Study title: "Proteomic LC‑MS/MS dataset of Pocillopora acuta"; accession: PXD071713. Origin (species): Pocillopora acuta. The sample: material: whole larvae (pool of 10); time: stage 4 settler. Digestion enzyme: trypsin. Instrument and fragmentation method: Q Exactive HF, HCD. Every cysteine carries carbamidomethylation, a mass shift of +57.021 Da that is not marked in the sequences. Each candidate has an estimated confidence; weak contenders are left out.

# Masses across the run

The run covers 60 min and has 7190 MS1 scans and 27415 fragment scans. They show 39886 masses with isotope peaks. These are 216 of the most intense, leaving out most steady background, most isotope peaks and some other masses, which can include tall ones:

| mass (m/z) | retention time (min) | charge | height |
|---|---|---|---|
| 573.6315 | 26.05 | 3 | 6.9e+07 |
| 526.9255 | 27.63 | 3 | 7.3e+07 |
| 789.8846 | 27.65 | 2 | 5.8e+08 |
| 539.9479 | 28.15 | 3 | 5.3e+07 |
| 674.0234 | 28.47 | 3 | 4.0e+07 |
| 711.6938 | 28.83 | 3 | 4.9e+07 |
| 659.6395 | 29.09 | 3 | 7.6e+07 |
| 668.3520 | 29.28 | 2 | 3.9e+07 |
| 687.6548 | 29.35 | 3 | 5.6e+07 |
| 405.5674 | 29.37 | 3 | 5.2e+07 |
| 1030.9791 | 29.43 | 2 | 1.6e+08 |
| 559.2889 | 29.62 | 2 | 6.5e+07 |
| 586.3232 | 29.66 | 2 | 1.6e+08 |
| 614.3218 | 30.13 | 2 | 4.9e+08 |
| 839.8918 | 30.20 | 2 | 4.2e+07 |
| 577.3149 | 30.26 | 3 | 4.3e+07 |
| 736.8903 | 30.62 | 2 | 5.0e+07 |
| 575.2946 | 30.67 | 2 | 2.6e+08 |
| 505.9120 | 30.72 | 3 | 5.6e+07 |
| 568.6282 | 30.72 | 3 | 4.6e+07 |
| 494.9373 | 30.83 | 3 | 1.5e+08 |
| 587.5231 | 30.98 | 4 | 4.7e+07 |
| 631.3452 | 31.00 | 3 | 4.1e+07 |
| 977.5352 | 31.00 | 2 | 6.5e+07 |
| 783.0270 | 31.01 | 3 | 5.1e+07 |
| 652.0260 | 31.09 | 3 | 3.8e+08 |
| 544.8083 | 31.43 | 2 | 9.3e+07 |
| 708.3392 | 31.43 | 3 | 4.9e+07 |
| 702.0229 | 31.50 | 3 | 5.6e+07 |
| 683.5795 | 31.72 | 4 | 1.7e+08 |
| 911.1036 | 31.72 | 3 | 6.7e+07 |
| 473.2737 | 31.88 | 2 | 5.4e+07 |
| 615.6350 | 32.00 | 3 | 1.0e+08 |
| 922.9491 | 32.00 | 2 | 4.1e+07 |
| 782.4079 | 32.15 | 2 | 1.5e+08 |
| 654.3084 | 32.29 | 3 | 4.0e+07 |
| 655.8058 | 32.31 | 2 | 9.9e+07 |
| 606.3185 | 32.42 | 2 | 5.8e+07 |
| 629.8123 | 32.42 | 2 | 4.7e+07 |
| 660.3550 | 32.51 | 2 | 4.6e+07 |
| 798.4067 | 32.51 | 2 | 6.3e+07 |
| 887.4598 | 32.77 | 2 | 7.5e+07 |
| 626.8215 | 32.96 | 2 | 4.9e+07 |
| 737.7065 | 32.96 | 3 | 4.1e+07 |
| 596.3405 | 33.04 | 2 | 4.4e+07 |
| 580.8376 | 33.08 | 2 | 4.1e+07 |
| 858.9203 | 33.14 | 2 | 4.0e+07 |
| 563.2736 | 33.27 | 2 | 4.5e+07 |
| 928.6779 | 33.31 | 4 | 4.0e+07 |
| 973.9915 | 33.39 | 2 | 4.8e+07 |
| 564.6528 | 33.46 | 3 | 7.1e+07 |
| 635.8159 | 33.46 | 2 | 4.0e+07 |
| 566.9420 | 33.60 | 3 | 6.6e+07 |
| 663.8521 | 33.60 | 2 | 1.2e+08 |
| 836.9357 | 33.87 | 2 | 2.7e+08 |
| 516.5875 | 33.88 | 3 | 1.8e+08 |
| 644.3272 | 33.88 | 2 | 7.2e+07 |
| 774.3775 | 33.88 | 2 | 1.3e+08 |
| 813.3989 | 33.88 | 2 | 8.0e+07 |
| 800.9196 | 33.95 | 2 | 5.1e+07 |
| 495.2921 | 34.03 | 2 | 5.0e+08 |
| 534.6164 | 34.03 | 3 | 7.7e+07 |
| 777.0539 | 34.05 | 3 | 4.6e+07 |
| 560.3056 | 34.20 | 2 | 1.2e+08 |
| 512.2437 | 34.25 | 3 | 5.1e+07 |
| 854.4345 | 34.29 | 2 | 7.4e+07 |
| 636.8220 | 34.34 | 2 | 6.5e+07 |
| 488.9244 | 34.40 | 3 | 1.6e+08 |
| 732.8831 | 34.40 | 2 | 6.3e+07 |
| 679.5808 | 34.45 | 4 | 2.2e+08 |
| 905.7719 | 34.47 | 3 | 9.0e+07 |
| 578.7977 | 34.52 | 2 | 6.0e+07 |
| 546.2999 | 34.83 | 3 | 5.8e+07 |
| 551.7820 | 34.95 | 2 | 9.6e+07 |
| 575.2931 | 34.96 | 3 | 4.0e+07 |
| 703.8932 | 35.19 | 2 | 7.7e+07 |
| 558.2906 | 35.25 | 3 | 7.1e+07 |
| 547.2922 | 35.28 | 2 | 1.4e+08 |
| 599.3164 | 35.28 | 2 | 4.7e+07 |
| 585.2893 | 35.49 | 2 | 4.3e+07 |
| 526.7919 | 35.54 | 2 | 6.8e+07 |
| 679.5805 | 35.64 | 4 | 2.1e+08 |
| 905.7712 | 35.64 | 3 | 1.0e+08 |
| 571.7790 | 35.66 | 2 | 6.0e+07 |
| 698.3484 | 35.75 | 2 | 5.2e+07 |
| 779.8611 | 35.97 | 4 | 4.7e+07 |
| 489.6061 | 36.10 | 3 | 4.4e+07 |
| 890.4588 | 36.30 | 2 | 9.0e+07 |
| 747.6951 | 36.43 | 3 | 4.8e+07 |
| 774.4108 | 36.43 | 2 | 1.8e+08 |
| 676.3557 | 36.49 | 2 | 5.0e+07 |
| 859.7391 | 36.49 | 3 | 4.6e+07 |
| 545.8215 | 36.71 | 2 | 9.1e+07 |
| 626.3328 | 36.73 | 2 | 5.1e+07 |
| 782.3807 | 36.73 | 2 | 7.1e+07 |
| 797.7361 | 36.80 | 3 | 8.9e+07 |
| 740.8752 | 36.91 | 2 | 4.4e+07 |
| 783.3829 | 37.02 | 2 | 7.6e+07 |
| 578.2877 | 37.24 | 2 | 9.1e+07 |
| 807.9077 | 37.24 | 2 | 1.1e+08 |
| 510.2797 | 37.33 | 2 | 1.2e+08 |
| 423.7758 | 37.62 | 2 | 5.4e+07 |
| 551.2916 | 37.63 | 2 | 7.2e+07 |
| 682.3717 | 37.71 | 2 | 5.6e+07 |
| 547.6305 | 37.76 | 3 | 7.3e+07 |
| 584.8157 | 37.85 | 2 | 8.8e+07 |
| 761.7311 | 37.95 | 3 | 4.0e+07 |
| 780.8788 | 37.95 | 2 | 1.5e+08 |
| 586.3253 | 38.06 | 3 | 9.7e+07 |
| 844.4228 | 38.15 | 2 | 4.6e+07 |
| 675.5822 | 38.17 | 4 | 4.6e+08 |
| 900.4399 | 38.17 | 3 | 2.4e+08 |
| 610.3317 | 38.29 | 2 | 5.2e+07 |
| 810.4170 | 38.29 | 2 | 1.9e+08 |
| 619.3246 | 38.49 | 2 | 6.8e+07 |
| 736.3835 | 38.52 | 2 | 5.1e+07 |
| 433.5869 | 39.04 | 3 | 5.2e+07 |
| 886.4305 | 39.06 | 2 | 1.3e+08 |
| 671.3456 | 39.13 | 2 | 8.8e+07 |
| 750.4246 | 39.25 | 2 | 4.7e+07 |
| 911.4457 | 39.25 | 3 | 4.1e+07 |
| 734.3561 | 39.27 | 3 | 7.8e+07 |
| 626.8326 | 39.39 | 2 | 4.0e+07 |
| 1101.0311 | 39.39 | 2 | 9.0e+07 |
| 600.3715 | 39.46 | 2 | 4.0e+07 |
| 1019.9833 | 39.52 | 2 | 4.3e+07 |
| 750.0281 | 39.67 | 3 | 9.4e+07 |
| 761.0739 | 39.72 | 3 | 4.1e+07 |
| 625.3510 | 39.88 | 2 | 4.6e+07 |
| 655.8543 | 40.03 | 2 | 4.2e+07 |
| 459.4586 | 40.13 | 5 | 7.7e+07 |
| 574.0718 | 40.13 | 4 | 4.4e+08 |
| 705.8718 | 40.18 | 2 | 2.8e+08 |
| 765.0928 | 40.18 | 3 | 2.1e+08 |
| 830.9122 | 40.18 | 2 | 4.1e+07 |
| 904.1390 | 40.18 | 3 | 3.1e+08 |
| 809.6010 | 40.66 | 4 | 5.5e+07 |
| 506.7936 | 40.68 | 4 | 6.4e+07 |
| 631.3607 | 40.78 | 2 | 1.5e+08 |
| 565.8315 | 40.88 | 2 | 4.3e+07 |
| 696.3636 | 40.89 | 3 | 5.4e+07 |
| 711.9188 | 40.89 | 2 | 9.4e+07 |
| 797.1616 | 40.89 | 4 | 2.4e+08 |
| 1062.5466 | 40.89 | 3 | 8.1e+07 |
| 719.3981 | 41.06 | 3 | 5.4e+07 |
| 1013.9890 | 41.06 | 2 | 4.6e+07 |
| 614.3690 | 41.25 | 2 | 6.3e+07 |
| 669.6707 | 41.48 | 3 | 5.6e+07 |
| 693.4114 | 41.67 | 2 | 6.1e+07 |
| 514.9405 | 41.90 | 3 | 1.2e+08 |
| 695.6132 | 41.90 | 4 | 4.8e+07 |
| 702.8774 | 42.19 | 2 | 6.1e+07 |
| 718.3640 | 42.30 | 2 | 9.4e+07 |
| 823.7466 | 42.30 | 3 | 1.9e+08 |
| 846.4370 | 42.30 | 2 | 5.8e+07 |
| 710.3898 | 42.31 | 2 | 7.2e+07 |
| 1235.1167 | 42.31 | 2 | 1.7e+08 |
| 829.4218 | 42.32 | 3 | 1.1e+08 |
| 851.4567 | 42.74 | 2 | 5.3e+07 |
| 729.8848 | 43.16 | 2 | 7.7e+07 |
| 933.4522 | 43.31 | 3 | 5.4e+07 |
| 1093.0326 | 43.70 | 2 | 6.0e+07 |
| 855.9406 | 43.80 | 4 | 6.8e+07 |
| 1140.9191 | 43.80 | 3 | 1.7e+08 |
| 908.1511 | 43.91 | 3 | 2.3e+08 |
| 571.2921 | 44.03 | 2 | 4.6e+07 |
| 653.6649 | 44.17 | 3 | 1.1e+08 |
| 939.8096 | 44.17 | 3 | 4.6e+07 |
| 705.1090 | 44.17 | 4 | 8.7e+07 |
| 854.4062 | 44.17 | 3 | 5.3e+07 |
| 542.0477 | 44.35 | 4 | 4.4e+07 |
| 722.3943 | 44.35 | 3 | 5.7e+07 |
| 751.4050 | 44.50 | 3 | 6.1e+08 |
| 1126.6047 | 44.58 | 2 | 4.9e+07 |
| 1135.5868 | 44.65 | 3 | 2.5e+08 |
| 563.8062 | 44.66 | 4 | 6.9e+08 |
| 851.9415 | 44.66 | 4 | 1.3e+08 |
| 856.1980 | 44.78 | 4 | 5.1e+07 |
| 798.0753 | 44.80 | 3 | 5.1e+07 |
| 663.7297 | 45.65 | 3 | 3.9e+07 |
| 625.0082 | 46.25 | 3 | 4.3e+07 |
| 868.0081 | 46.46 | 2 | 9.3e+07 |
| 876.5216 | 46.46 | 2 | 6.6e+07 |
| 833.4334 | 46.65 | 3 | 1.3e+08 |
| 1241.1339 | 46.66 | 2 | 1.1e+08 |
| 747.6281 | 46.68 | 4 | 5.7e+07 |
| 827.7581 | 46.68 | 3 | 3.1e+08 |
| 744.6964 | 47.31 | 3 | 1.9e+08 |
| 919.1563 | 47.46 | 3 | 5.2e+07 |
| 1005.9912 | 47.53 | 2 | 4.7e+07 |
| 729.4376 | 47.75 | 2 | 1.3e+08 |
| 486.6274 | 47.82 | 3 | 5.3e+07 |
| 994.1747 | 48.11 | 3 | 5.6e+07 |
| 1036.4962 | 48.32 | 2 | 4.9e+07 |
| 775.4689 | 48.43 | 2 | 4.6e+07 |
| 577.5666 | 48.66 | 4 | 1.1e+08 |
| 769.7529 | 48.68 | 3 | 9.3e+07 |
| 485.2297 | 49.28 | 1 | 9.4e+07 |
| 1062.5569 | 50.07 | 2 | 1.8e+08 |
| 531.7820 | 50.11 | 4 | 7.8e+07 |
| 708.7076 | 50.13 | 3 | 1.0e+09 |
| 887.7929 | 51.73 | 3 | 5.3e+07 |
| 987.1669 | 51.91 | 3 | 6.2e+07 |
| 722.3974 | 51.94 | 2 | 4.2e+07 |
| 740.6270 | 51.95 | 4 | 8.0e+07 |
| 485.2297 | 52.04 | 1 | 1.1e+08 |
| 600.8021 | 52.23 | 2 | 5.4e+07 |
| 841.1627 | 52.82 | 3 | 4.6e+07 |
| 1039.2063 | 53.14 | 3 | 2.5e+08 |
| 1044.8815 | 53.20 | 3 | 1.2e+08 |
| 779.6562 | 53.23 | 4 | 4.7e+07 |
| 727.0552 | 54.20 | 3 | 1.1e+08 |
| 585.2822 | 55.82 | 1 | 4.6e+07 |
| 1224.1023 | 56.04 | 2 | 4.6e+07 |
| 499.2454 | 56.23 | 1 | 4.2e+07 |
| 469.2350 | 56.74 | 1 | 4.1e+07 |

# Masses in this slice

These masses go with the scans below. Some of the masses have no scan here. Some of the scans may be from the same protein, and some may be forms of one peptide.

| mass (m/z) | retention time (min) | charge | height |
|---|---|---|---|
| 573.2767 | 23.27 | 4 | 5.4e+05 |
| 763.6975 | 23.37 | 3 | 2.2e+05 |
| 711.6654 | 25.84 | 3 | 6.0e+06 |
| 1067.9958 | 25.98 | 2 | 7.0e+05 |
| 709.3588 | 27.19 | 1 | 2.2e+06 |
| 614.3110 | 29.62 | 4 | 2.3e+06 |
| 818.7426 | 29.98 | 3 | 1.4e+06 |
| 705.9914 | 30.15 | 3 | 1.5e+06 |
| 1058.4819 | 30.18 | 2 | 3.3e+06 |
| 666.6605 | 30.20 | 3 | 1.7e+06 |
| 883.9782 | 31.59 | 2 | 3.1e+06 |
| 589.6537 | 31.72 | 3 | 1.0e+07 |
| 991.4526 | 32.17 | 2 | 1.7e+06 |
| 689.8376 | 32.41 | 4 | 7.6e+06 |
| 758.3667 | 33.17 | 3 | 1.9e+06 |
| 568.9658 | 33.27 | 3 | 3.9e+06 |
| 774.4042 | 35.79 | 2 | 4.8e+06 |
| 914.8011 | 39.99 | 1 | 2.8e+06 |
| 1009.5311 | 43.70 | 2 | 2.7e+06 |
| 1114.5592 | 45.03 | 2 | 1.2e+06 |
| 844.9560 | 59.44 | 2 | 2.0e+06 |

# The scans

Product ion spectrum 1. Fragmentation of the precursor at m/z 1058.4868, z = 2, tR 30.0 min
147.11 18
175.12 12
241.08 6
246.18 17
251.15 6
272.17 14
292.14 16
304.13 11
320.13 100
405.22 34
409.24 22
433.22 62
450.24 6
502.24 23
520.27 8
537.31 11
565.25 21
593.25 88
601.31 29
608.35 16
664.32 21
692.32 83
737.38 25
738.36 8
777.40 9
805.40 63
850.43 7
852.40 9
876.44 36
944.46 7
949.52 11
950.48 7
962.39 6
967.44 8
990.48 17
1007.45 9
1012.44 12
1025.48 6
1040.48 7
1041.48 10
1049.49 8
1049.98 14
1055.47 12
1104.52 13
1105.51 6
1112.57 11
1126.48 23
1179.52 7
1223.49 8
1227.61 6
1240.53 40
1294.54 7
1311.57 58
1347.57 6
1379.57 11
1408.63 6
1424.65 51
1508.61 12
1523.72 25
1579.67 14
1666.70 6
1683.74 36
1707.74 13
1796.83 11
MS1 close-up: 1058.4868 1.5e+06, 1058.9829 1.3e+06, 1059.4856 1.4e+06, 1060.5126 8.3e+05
Peak annotations:
mz,ion
147.11,y1+
246.18,y2+
409.24,y3+
537.31,y4+
608.35,y5+
737.38,y6+
852.40,y7+
1012.44,y8+
1126.48,y9+
1240.53,y10+
1311.57,y11+
1424.65,y12+
1523.72,y13+
1683.74,y14+
1796.83,y15+
967.44,y16++
320.13,b3+
433.22,b4+
593.25,b5+
692.32,b6+
805.40,b7+
876.44,b8+
990.48,b9+
1104.52,b10+
1379.57,b12+
1508.61,b13+
1579.67,b14+
1707.74,b15+
520.27,y4-NH3+
1223.49,y10-NH3+
1294.54,y11-NH3+
1666.70,y14-NH3+
292.14,a3+
405.22,a4+
565.25,a5+
664.32,a6+
1049.49,precursor-H2O++
1049.98,precursor-NH3++
251.15,int. HL
Suggested sequence: [-17.0265]-QAHLCVLANNCDEAQYVK 0.99

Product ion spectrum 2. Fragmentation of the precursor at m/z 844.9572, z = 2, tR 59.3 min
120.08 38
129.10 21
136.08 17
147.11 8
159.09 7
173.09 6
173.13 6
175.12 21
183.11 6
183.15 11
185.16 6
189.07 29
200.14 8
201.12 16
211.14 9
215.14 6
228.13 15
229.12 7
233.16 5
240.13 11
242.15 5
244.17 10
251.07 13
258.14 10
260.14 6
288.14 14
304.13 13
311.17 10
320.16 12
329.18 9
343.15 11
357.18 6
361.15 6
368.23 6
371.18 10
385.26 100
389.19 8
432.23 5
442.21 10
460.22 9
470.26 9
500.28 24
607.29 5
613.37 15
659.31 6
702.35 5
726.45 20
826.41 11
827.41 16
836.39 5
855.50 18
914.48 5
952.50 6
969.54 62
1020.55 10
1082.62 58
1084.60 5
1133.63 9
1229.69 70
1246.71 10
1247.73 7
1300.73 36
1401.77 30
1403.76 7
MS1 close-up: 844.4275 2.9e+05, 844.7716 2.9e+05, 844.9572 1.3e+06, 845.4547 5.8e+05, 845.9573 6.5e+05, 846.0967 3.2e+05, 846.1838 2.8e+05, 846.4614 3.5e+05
Peak annotations:
mz,ion
175.12,y1+
385.26,y3+
500.28,y4+
613.37,y5+
726.45,y6+
855.50,y7+
969.54,y8+
1082.62,y9+
1229.69,y10+
1300.73,y11+
1401.77,y12+
189.07,b2+
288.14,b3+
389.19,b4+
460.22,b5+
607.29,b6+
368.23,y3-NH3+
952.50,y8-NH3+
371.18,b4-H2O+
442.21,b5-H2O+
260.14,a3+
432.23,a5+
173.09,int. TA
173.13,int. VT-CO
183.11,int. VT-H2O
183.15,int. PI-CO
200.14,int. LN-CO
201.12,int. VT
211.14,int. PI
228.13,int. LN
229.12,int. LD
240.13,int. GVT-H2O
258.14,int. GVT
320.16,int. TAF
329.18,int. GVTA
357.18,int. LNE
470.26,int. LNEL
120.08,immonium F
Suggested sequence: MGVTAFLNELLDPIR 0.99

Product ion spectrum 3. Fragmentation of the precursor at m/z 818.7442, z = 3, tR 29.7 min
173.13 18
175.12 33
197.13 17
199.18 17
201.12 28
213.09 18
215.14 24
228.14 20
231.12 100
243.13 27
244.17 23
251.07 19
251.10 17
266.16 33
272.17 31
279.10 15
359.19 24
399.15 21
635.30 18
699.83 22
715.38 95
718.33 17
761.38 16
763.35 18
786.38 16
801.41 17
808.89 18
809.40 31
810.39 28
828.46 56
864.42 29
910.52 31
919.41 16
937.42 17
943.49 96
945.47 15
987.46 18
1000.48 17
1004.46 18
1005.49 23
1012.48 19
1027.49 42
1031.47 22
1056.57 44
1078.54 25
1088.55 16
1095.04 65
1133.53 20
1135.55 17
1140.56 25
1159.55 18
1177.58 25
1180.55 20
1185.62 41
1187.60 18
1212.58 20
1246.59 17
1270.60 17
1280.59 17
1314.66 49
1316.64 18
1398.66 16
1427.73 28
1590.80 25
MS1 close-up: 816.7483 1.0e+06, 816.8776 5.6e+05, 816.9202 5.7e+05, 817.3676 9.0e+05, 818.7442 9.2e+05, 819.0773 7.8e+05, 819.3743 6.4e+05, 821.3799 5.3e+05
Peak annotations:
mz,ion
175.12,y1+
272.17,y2+
715.38,y6+
828.46,y7+
943.49,y8+
1056.57,y9+
1185.62,y10+
1314.66,y11+
1427.73,y12+
1590.80,y13+
1095.04,y19++
266.16,b2+
864.42,b8+
1027.49,b9+
1140.56,b10+
635.30,b11++
1398.66,b12+
699.83,b12++
173.13,int. SL-CO
201.12,int. SL
213.09,int. PD
215.14,int. LE-CO
243.13,int. LE
399.15,int. PDAD
Suggested sequence: KHPDADSLYLEEIDIGEEKPR 0.99

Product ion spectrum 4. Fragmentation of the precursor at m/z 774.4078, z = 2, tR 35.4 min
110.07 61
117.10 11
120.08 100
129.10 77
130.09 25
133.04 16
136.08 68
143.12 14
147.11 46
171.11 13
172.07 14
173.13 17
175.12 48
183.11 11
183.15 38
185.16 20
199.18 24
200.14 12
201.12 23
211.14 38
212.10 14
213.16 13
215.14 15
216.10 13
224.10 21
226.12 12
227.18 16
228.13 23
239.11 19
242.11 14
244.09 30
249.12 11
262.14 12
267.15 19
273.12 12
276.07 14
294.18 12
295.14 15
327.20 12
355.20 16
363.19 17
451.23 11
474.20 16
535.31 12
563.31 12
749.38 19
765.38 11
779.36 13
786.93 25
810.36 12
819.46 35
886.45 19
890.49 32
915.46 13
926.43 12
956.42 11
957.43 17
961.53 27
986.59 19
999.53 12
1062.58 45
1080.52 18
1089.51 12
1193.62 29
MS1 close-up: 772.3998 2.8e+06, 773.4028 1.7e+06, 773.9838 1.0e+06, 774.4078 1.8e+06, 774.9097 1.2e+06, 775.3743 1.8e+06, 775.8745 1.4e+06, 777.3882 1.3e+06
Peak annotations:
mz,ion
147.11,y1+
535.31,y5+
819.46,y8+
890.49,y9+
961.53,y10+
1062.58,y11+
1193.62,y12+
242.11,b3+
355.20,b4+
129.10,y1-H2O+
130.09,y1-NH3+
224.10,b3-H2O+
327.20,a4+
Suggested sequence: GSPLMTAAGQVTSSLK 0.99

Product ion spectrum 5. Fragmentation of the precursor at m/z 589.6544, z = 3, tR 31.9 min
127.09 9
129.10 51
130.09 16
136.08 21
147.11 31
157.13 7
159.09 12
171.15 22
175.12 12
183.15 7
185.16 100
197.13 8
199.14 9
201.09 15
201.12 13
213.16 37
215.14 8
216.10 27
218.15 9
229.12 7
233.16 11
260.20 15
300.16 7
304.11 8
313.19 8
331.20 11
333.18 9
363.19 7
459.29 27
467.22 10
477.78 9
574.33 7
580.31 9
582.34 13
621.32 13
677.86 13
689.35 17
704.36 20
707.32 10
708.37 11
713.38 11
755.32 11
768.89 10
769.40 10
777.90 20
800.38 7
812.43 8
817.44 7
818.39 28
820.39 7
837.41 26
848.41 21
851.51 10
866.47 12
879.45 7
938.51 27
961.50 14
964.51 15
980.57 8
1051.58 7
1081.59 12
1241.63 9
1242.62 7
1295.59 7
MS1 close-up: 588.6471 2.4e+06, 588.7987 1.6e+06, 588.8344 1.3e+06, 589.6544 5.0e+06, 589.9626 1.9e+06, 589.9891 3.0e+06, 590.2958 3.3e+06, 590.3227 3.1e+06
Peak annotations:
mz,ion
147.11,y1+
260.20,y2+
851.51,y7+
1081.59,y9+
1241.63,y10+
621.32,y10++
677.86,y11++
713.38,y12++
777.90,y13++
213.16,b2+
129.10,y1-H2O+
130.09,y1-NH3+
768.89,y13-H2O++
185.16,a2+
300.16,int. VEA
769.40,y13-H2O++ M+1
Suggested sequence: LVEALCTEHNINLLK 0.99

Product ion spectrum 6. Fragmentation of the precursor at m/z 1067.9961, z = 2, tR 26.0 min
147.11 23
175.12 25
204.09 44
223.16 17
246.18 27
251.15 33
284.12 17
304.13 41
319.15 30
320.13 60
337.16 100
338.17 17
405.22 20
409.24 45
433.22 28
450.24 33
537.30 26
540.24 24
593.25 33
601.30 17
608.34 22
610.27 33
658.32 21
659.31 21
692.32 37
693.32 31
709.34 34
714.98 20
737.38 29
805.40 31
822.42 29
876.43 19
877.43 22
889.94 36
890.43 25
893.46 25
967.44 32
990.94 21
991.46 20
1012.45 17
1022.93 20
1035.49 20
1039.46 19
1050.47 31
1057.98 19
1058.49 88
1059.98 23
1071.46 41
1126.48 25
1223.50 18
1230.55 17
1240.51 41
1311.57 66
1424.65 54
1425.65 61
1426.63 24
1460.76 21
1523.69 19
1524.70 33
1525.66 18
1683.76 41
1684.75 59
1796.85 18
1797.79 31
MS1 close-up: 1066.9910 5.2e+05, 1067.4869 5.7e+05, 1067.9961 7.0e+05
Peak annotations:
mz,ion
147.11,y1+
246.18,y2+
409.24,y3+
537.30,y4+
608.34,y5+
737.38,y6+
1012.45,y8+
1126.48,y9+
1240.51,y10+
1311.57,y11+
1424.65,y12+
1523.69,y13+
1683.76,y14+
1796.85,y15+
967.44,y16++
337.16,b3+
450.24,b4+
610.27,b5+
709.34,b6+
822.42,b7+
893.46,b8+
1525.66,b13+
1223.50,y10-NH3+
319.15,b3-H2O+
320.13,b3-NH3+
433.22,b4-NH3+
593.25,b5-NH3+
692.32,b6-NH3+
805.40,b7-NH3+
876.43,b8-NH3+
1057.98,precursor-H2O++
1058.49,precursor-NH3++
223.16,int. HL-CO
251.15,int. HL
877.43,b8-NH3+ M+1
1425.65,y12+ M+1
1524.70,y13+ M+1
1684.75,y14+ M+1
Suggested sequence: QAHLCVLANNCDEAQYVK via the M+2 peak 0.99

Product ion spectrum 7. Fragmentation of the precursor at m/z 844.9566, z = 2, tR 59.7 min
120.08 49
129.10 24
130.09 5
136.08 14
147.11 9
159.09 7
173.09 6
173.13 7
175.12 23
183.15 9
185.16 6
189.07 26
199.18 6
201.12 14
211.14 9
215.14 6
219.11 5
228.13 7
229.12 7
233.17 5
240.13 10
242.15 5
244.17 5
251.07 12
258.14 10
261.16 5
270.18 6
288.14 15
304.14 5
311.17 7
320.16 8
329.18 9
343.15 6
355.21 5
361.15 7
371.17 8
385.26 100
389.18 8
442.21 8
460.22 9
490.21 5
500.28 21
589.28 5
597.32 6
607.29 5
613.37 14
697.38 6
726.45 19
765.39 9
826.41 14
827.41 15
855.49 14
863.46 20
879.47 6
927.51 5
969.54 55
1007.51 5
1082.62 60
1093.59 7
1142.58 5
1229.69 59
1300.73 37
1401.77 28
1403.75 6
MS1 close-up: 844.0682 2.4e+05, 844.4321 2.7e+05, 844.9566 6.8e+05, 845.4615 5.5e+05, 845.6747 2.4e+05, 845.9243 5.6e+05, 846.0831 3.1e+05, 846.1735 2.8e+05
Same precursor as scan 2 and at about the same time. The peaks in common include that scan's y5+, y6+, y7+, y8+, y9+, y10+, y11+ and y12+.
Peak annotations:
mz,ion
175.12,y1+
385.26,y3+
500.28,y4+
613.37,y5+
726.45,y6+
855.49,y7+
969.54,y8+
1082.62,y9+
1229.69,y10+
1300.73,y11+
1401.77,y12+
189.07,b2+
288.14,b3+
460.22,b5+
607.29,b6+
371.17,b4-H2O+
442.21,b5-H2O+
589.28,b6-H2O+
173.09,int. TA
173.13,int. VT-CO
183.15,int. PI-CO
201.12,int. VT
211.14,int. PI
219.11,int. AF
228.13,int. LN
229.12,int. LD
233.17,int. FL-CO
240.13,int. GVT-H2O
258.14,int. GVT
261.16,int. FL
320.16,int. TAF
329.18,int. GVTA
120.08,immonium F
Suggested sequence: MGVTAFLNELLDPIR 0.99

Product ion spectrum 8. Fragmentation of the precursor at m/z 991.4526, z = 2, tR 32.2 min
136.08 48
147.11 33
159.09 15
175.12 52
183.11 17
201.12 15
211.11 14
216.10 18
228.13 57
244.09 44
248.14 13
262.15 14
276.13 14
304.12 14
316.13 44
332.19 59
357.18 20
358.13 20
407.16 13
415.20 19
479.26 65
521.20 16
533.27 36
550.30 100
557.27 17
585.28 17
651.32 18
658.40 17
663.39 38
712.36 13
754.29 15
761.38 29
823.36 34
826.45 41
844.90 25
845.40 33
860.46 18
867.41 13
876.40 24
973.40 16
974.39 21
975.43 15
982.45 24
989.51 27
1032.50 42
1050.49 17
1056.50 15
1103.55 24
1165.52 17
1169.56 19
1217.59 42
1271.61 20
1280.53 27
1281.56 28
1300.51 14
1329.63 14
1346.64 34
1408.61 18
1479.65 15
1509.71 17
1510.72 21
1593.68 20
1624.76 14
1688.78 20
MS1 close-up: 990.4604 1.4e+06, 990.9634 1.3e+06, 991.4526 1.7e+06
Peak annotations:
mz,ion
175.12,y1+
651.32,y5+
823.36,y7+
1050.49,y9+
1165.52,y10+
1280.53,y11+
1408.61,y12+
1479.65,y13+
1593.68,y14+
276.13,b2+
1688.78,y15-H2O+
557.27,b5-NH3+
248.14,a2+
982.45,precursor-H2O++
Suggested sequence: QFLNAQDDNIGDEEAFR 0.90

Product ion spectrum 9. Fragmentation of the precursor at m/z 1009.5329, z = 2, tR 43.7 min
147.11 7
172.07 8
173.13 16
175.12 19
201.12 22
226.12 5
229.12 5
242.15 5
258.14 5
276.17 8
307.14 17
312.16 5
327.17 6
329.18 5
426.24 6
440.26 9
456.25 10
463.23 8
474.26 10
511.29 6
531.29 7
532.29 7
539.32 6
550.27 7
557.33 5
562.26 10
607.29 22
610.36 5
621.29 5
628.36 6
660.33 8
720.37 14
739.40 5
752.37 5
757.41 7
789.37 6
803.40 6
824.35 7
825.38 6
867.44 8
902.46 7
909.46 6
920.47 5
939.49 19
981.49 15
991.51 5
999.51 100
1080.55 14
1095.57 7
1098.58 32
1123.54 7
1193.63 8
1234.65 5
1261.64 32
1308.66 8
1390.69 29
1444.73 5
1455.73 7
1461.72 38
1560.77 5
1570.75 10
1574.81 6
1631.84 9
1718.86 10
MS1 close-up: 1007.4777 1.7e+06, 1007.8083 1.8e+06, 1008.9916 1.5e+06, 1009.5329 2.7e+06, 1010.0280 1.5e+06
Peak annotations:
mz,ion
175.12,y1+
531.29,y4+
660.33,y5+
789.37,y6+
902.46,y7+
999.51,y8+
1098.58,y9+
1261.64,y10+
1390.69,y11+
1461.72,y12+
1574.81,y13+
1631.84,y14+
1718.86,y15+
909.46,y16++
201.12,b2+
557.33,b6+
757.41,b8+
920.47,b9+
426.24,b5-H2O+
539.32,b6-H2O+
610.36,b7-H2O+
739.40,b8-H2O+
173.13,a2+
242.15,int. LQ
258.14,int. SGL
329.18,int. SGLA
Suggested sequence: TVVSGLAEYVPLEELQDR 0.90

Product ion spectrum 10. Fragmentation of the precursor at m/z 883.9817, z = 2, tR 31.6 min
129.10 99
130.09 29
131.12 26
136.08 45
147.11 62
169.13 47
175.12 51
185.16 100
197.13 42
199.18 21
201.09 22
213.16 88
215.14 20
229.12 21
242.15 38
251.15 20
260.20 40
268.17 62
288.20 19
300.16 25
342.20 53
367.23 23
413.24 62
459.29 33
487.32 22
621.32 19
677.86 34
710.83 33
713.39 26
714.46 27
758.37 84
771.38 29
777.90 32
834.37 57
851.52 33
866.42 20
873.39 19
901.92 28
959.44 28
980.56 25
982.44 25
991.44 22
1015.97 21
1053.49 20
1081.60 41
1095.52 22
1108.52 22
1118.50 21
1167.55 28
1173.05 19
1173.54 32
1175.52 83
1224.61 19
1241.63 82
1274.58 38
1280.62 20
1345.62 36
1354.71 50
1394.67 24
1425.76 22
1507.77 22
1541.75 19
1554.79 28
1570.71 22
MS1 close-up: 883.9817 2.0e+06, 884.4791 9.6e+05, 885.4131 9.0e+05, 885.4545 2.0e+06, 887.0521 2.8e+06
Same neutral mass as scan 5, in a different charge state and at about the same time. Shared peaks include scan 5's y2+, y7+, y9+, y10+, y10++, y11++, y12++ and y13++.
Peak annotations:
mz,ion
147.11,y1+
260.20,y2+
487.32,y4+
714.46,y6+
851.52,y7+
980.56,y8+
1081.60,y9+
1241.63,y10+
621.32,y10++
1354.71,y11+
677.86,y11++
1425.76,y12+
713.39,y12++
1554.79,y13+
777.90,y13++
213.16,b2+
342.20,b3+
413.24,b4+
1053.49,b9+
1167.55,b10+
1280.62,b11+
1394.67,b12+
1507.77,b13+
129.10,y1-H2O+
130.09,y1-NH3+
1224.61,y10-NH3+
185.16,a2+
201.09,int. EA
229.12,int. VE
300.16,int. VEA
Suggested sequence: LVEALCTEHNINLLK 0.90

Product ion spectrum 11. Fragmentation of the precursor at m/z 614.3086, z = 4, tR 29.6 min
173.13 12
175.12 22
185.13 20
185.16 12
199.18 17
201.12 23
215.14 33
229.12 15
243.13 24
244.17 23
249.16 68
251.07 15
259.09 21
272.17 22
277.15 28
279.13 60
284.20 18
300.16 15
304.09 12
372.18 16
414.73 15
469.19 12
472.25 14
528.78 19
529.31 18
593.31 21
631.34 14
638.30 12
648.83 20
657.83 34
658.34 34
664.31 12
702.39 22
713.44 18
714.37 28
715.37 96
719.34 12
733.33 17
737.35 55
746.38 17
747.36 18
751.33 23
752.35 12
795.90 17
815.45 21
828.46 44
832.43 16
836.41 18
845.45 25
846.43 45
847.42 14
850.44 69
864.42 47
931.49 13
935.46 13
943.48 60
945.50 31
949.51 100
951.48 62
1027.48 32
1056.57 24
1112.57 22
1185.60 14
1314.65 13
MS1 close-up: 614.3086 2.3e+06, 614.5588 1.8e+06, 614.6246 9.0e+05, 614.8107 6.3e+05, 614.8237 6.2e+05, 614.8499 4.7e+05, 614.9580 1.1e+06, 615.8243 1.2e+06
The same neutral mass as scan 3, at another charge and at about the same time. The peaks in common include scan 3's y1+, y2+, y6+, y7+, y8+, y9+, y10+ and y11+.
Peak annotations:
mz,ion
175.12,y1+
272.17,y2+
529.31,y4+
715.37,y6+
828.46,y7+
414.73,y7++
943.48,y8+
472.25,y8++
1056.57,y9+
528.78,y9++
1185.60,y10+
593.31,y10++
1314.65,y11+
657.83,y11++
714.37,y12++
795.90,y13++
664.31,b6+
751.33,b7+
864.42,b8+
1027.48,b9+
648.83,y11-H2O++
733.33,b7-H2O+
747.36,b13-H2O++
173.13,int. SL-CO
201.12,int. SL
215.14,int. LE-CO
229.12,int. ID
243.13,int. LE
249.16,int. LY-CO
259.09,int. EE
277.15,int. LY
300.16,int. IGE
372.18,int. LEE
Suggested sequence: KHPDADSLYLEEIDIGEEKPR 0.99
Looks chimeric with: ESLHGNVIVYP, 2+, precursor 614.32. Ions: y2+ 279.13, b7+ 737.35, b8+ 850.44, b9+ 949.51, b10+ 1112.57

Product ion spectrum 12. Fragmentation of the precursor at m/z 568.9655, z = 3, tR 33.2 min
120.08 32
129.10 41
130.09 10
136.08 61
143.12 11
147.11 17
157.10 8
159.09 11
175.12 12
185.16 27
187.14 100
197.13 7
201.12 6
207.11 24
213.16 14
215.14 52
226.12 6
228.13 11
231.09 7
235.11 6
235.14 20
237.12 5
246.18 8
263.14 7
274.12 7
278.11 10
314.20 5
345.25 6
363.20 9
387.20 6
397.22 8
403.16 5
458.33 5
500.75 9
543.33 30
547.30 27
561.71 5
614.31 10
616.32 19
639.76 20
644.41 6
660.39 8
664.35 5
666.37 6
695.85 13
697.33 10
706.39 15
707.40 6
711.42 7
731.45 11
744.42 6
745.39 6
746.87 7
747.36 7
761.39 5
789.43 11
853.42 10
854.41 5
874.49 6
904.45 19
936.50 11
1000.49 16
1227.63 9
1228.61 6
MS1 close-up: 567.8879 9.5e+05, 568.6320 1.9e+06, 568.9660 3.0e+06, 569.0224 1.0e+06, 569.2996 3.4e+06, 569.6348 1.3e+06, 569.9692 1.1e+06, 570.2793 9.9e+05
Peak annotations:
mz,ion
175.12,y1+
616.32,y5+
744.42,y6+
697.33,y11++
746.87,y12++
213.16,b2+
185.16,a2+
Suggested sequence: LVVMMCNLKPVNMR 0.85

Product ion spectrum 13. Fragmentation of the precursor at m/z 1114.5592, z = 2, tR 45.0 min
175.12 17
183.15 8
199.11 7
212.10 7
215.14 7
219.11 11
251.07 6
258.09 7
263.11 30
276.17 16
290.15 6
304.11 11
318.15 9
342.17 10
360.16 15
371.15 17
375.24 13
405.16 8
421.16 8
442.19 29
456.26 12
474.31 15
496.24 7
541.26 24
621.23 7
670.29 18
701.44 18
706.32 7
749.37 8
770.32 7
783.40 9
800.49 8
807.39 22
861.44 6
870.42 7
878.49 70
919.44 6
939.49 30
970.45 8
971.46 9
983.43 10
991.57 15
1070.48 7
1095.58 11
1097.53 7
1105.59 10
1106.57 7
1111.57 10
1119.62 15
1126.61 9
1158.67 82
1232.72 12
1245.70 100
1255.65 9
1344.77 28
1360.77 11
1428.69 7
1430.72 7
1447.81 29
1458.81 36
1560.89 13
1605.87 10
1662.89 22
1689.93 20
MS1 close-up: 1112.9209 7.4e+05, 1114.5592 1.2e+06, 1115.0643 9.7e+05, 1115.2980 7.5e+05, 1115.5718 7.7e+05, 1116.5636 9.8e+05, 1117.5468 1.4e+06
Peak annotations:
mz,ion
175.12,y1+
276.17,y2+
375.24,y3+
474.31,y4+
701.44,y6+
800.49,y7+
1158.67,y10+
1245.70,y11+
1344.77,y12+
1458.81,y13+
1605.87,y14+
1662.89,y15+
219.11,b2+
290.15,b3+
770.32,b7+
983.43,b9+
706.32,b7-CH4SO+
919.44,b9-CH4SO+
Suggested sequence: AFAEM[+15.9949]GFNVSPNFVNIVVTR 0.99

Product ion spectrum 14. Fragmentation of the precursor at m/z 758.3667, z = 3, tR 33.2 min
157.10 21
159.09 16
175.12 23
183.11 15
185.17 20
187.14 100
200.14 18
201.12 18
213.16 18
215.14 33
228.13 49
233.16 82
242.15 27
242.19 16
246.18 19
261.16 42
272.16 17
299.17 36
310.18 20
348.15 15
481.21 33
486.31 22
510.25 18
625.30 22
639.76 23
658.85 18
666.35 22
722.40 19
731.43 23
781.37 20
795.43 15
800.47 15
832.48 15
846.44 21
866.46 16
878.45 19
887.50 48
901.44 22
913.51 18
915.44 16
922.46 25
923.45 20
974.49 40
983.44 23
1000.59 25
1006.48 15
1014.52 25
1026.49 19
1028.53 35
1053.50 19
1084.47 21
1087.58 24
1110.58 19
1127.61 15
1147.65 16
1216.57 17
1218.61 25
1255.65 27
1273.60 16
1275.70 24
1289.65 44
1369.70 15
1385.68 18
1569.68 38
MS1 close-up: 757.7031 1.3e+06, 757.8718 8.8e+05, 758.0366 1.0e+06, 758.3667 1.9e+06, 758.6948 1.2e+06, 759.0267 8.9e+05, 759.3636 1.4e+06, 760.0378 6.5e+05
Peak annotations:
mz,ion
310.18,y2+
510.25,y4+
666.35,y6+
781.37,y7+
983.44,y9+
1084.47,y10+
1569.68,y14+
261.16,b2+
233.16,a2+
Suggested sequence: IFEALKPDLCTSDDGVAEYK via the M+2 peak 0.90

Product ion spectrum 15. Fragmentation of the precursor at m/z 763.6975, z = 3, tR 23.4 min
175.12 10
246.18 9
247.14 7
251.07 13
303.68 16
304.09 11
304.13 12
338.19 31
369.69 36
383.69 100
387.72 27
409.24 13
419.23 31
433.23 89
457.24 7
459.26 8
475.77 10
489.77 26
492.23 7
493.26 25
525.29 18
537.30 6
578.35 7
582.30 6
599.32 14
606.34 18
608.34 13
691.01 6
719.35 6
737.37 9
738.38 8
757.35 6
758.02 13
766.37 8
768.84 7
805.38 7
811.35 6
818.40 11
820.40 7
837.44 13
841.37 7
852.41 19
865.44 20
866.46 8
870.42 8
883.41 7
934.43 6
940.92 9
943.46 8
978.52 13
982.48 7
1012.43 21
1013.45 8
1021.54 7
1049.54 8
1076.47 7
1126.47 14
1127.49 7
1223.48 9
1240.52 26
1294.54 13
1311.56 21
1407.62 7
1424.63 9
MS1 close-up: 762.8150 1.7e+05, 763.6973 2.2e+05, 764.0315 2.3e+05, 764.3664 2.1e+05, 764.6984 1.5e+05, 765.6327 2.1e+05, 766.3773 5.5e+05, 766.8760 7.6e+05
Compared with scan 1, the neutral mass is about 173.11 Da heavier. The peaks in common include scan 1's y5+, y6+, y7+, y8+, y9+, y10+, y11+ and y12+. Moved by the same mass: that scan's b4+ to 606.34 (b5+ here), b5+ to 766.37 (b6+ here), b6+ to 865.44 (b7+ here), b7+ to 978.52 (b8+ here), b8+ to 1049.54 (b9+ here).
Peak annotations:
mz,ion
246.18,y2+
409.24,y3+
537.30,y4+
608.34,y5+
737.37,y6+
852.41,y7+
1012.43,y8+
1126.47,y9+
1240.52,y10+
1311.56,y11+
1424.63,y12+
493.26,b4+
247.14,b4++
606.34,b5+
303.68,b5++
766.37,b6+
383.69,b6++
865.44,b7+
433.23,b7++
978.52,b8+
489.77,b8++
1049.54,b9+
525.29,b9++
582.30,b10++
719.35,b12++
841.37,b14++
940.92,b16++
1223.48,y10-NH3+
1294.54,y11-NH3+
1407.62,y12-NH3+
338.19,b3-H2O+
1013.45,b17-H2O++
738.38,a6+
758.02,precursor-NH3+++
Suggested sequence: RQAHLCVLANNCDEAQYVK 0.99

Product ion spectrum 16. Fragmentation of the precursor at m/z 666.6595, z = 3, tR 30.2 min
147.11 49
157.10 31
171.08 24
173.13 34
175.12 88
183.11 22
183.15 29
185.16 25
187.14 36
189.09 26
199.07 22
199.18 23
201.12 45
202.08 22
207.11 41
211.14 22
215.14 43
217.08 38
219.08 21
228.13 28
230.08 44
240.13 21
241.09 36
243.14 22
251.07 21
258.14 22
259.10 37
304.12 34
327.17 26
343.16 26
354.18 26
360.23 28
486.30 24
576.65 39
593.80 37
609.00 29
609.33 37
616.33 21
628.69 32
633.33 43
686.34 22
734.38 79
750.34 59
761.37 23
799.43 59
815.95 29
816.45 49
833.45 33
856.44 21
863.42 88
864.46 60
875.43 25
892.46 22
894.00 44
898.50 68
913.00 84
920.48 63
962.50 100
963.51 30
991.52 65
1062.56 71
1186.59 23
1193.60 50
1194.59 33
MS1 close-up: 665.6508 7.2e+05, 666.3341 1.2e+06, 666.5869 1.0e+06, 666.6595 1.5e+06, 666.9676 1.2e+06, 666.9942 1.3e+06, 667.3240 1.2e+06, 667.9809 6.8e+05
Peak annotations:
mz,ion
175.12,y1+
360.23,y3+
633.33,y6+
734.38,y7+
833.45,y8+
920.48,y9+
991.52,y10+
1062.56,y11+
1193.60,y12+
157.10,b2+
258.14,b3+
240.13,b3-H2O+
327.17,b4-H2O+
Suggested sequence: GVTSEAM[+15.9949]LMAASVTGTDGKR 0.95; or GVTSEAMLM[+15.9949]AASVTGTDGKR 0.05

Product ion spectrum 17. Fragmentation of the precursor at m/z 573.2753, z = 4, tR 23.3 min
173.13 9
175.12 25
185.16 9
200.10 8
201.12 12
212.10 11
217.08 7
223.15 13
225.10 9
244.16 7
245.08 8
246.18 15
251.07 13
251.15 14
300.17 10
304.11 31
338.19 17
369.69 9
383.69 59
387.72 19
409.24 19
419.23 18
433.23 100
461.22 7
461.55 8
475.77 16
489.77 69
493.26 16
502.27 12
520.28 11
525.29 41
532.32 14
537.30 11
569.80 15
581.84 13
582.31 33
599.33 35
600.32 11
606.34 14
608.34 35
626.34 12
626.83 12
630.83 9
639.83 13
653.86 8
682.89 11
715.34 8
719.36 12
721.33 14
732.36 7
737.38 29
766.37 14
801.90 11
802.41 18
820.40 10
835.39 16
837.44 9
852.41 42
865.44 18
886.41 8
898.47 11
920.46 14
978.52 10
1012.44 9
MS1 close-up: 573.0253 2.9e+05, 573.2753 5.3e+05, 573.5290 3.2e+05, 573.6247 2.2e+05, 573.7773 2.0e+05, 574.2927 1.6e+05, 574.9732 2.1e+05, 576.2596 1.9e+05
Relative to scan 15, the neutral mass is about 1.00 Da heavier. The peaks in common include scan 15's b10++, y2+, y3+, y4+, y5+, y6+, y7+ and y8+.
Peak annotations:
mz,ion
246.18,y2+
409.24,y3+
537.30,y4+
608.34,y5+
737.38,y6+
852.41,y7+
1012.44,y8+
493.26,b4+
606.34,b5+
766.37,b6+
383.69,b6++
865.44,b7+
433.23,b7++
978.52,b8+
489.77,b8++
525.29,b9++
582.31,b10++
639.83,b11++
719.36,y6-H2O+
835.39,y7-NH3+
837.44,a7+
200.10,int. QA
217.08,int. DE-CO
223.15,int. HL-CO
245.08,int. DE
251.15,int. HL
Suggested sequence: RQAHLCVLANN[+0.9840]CDEAQYVK 0.50; or RQAHLCVLANNCDEAQYVK via the M+1 peak 0.35

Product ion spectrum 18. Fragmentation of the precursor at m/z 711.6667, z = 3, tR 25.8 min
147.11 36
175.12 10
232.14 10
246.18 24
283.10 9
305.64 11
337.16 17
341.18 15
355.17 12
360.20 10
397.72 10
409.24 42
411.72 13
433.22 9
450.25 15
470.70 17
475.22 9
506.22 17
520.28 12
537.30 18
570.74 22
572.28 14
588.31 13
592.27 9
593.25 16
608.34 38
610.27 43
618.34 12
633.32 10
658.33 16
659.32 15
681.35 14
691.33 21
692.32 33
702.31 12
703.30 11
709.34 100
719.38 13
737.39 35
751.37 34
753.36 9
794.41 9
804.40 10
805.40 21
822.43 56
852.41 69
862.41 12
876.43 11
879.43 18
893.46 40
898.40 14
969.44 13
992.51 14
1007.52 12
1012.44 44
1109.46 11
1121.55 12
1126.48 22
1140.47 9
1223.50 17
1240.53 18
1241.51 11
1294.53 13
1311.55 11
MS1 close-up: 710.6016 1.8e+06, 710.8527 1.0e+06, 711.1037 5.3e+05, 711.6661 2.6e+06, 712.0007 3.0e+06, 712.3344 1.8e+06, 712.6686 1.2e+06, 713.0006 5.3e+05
Relative to scan 1, the neutral mass is about 17.02 Da heavier. Shared peaks include that scan's y4+, y5+, y6+, y7+, y8+, y9+, y10+ and y11+. Shifted by that mass: scan 1's b3+ to 337.16, b4+ to 450.25, b5+ to 610.27, b6+ to 709.34, b7+ to 822.43.
Peak annotations:
mz,ion
147.11,y1+
246.18,y2+
409.24,y3+
537.30,y4+
608.34,y5+
737.39,y6+
852.41,y7+
1012.44,y8+
1126.48,y9+
1240.53,y10+
1311.55,y11+
337.16,b3+
450.25,b4+
610.27,b5+
305.64,b5++
709.34,b6+
355.17,b6++
822.43,b7+
411.72,b7++
893.46,b8+
1007.52,b9+
1121.55,b10+
520.28,y4-NH3+
719.38,y6-H2O+
1109.46,y9-NH3+
1223.50,y10-NH3+
1294.53,y11-NH3+
753.36,y13-H2O++
433.22,b4-NH3+
592.27,b5-H2O+
593.25,b5-NH3+
691.33,b6-H2O+
692.32,b6-NH3+
805.40,b7-NH3+
876.43,b8-NH3+
681.35,a6+
Suggested sequence: QAHLCVLANNCDEAQYVK 0.99

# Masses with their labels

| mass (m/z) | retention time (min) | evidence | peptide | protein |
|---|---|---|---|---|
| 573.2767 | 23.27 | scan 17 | RQAHLCVLANN[+0.9840]CDEAQYVK (uncertain) | 40S ribosomal protein S12 (A0A3M6UJ77) |
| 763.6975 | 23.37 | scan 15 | RQAHLCVLANNCDEAQYVK | 40S ribosomal protein S12 (A0A3M6UJ77) |
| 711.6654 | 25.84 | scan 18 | QAHLCVLANNCDEAQYVK | 40S ribosomal protein S12 (A0A3M6UJ77) |
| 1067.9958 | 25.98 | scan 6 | QAHLCVLANNCDEAQYVK via the M+2 peak | 40S ribosomal protein S12 (A0A3M6UJ77) |
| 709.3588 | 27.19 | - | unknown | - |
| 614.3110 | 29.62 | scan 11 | KHPDADSLYLEEIDIGEEKPR | Tyrosine--tRNA ligase (A0AAU9WPR4) |
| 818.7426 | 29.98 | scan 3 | KHPDADSLYLEEIDIGEEKPR | Tyrosine--tRNA ligase (A0AAU9WPR4) |
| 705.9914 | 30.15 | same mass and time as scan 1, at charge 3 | [-17.0265]-QAHLCVLANNCDEAQYVK | 40S ribosomal protein S12 (A0A3M6UJ77) |
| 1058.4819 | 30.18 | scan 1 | [-17.0265]-QAHLCVLANNCDEAQYVK | 40S ribosomal protein S12 (A0A3M6UJ77) |
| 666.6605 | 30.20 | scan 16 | GVTSEAM[+15.9949]LMAASVTGTDGKR (site uncertain) | Tyrosine--tRNA ligase (A0AAU9WPR4) |
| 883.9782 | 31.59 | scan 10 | LVEALCTEHNINLLK | 40S ribosomal protein S12 (A0A3M6UJ77) |
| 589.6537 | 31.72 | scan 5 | LVEALCTEHNINLLK | 40S ribosomal protein S12 (A0A3M6UJ77) |
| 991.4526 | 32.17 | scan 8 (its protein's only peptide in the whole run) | QFLNAQDDNIGDEEAFR | Serrate RNA effector molecule homolog (A0AAU9XQW3) (rests on one peptide) |
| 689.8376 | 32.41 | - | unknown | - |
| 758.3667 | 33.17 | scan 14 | IFEALKPDLCTSDDGVAEYK via the M+2 peak | Tyrosine--tRNA ligase (A0AAU9WPR4) |
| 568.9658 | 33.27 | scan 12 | LVVMMCNLKPVNMR | Tyrosine--tRNA ligase (A0AAU9WPR4) |
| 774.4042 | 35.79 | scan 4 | GSPLMTAAGQVTSSLK | Tyrosine--tRNA ligase (A0AAU9WPR4) |
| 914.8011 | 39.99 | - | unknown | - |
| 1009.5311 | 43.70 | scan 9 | TVVSGLAEYVPLEELQDR | Tyrosine--tRNA ligase (A0AAU9WPR4) |
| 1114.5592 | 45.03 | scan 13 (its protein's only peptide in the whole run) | AFAEM[+15.9949]GFNVSPNFVNIVVTR | EF-hand domain-containing protein (A0A3M6TED9) (rests on one peptide) |
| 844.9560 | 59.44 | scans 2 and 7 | MGVTAFLNELLDPIR | Tyrosine--tRNA ligase (A0AAU9WPR4) |

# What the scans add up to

- Scans 1, 5, 6, 10, 15, 17 and 18: 3 peptides of 40S ribosomal protein S12 (pdam_00000256, A0A3M6UJ77, Pocillopora damicornis). These scans cover residues 51-84 of its 140 residues.
- Scans 2, 3, 4, 7, 9, 11, 12, 14 and 16: 7 peptides of Tyrosine--tRNA ligase (PMEA_00009030, A0AAU9WPR4, Pocillopora meandrina). These scans cover residues 360-374, 428-500 and 540-575 of its 580 residues.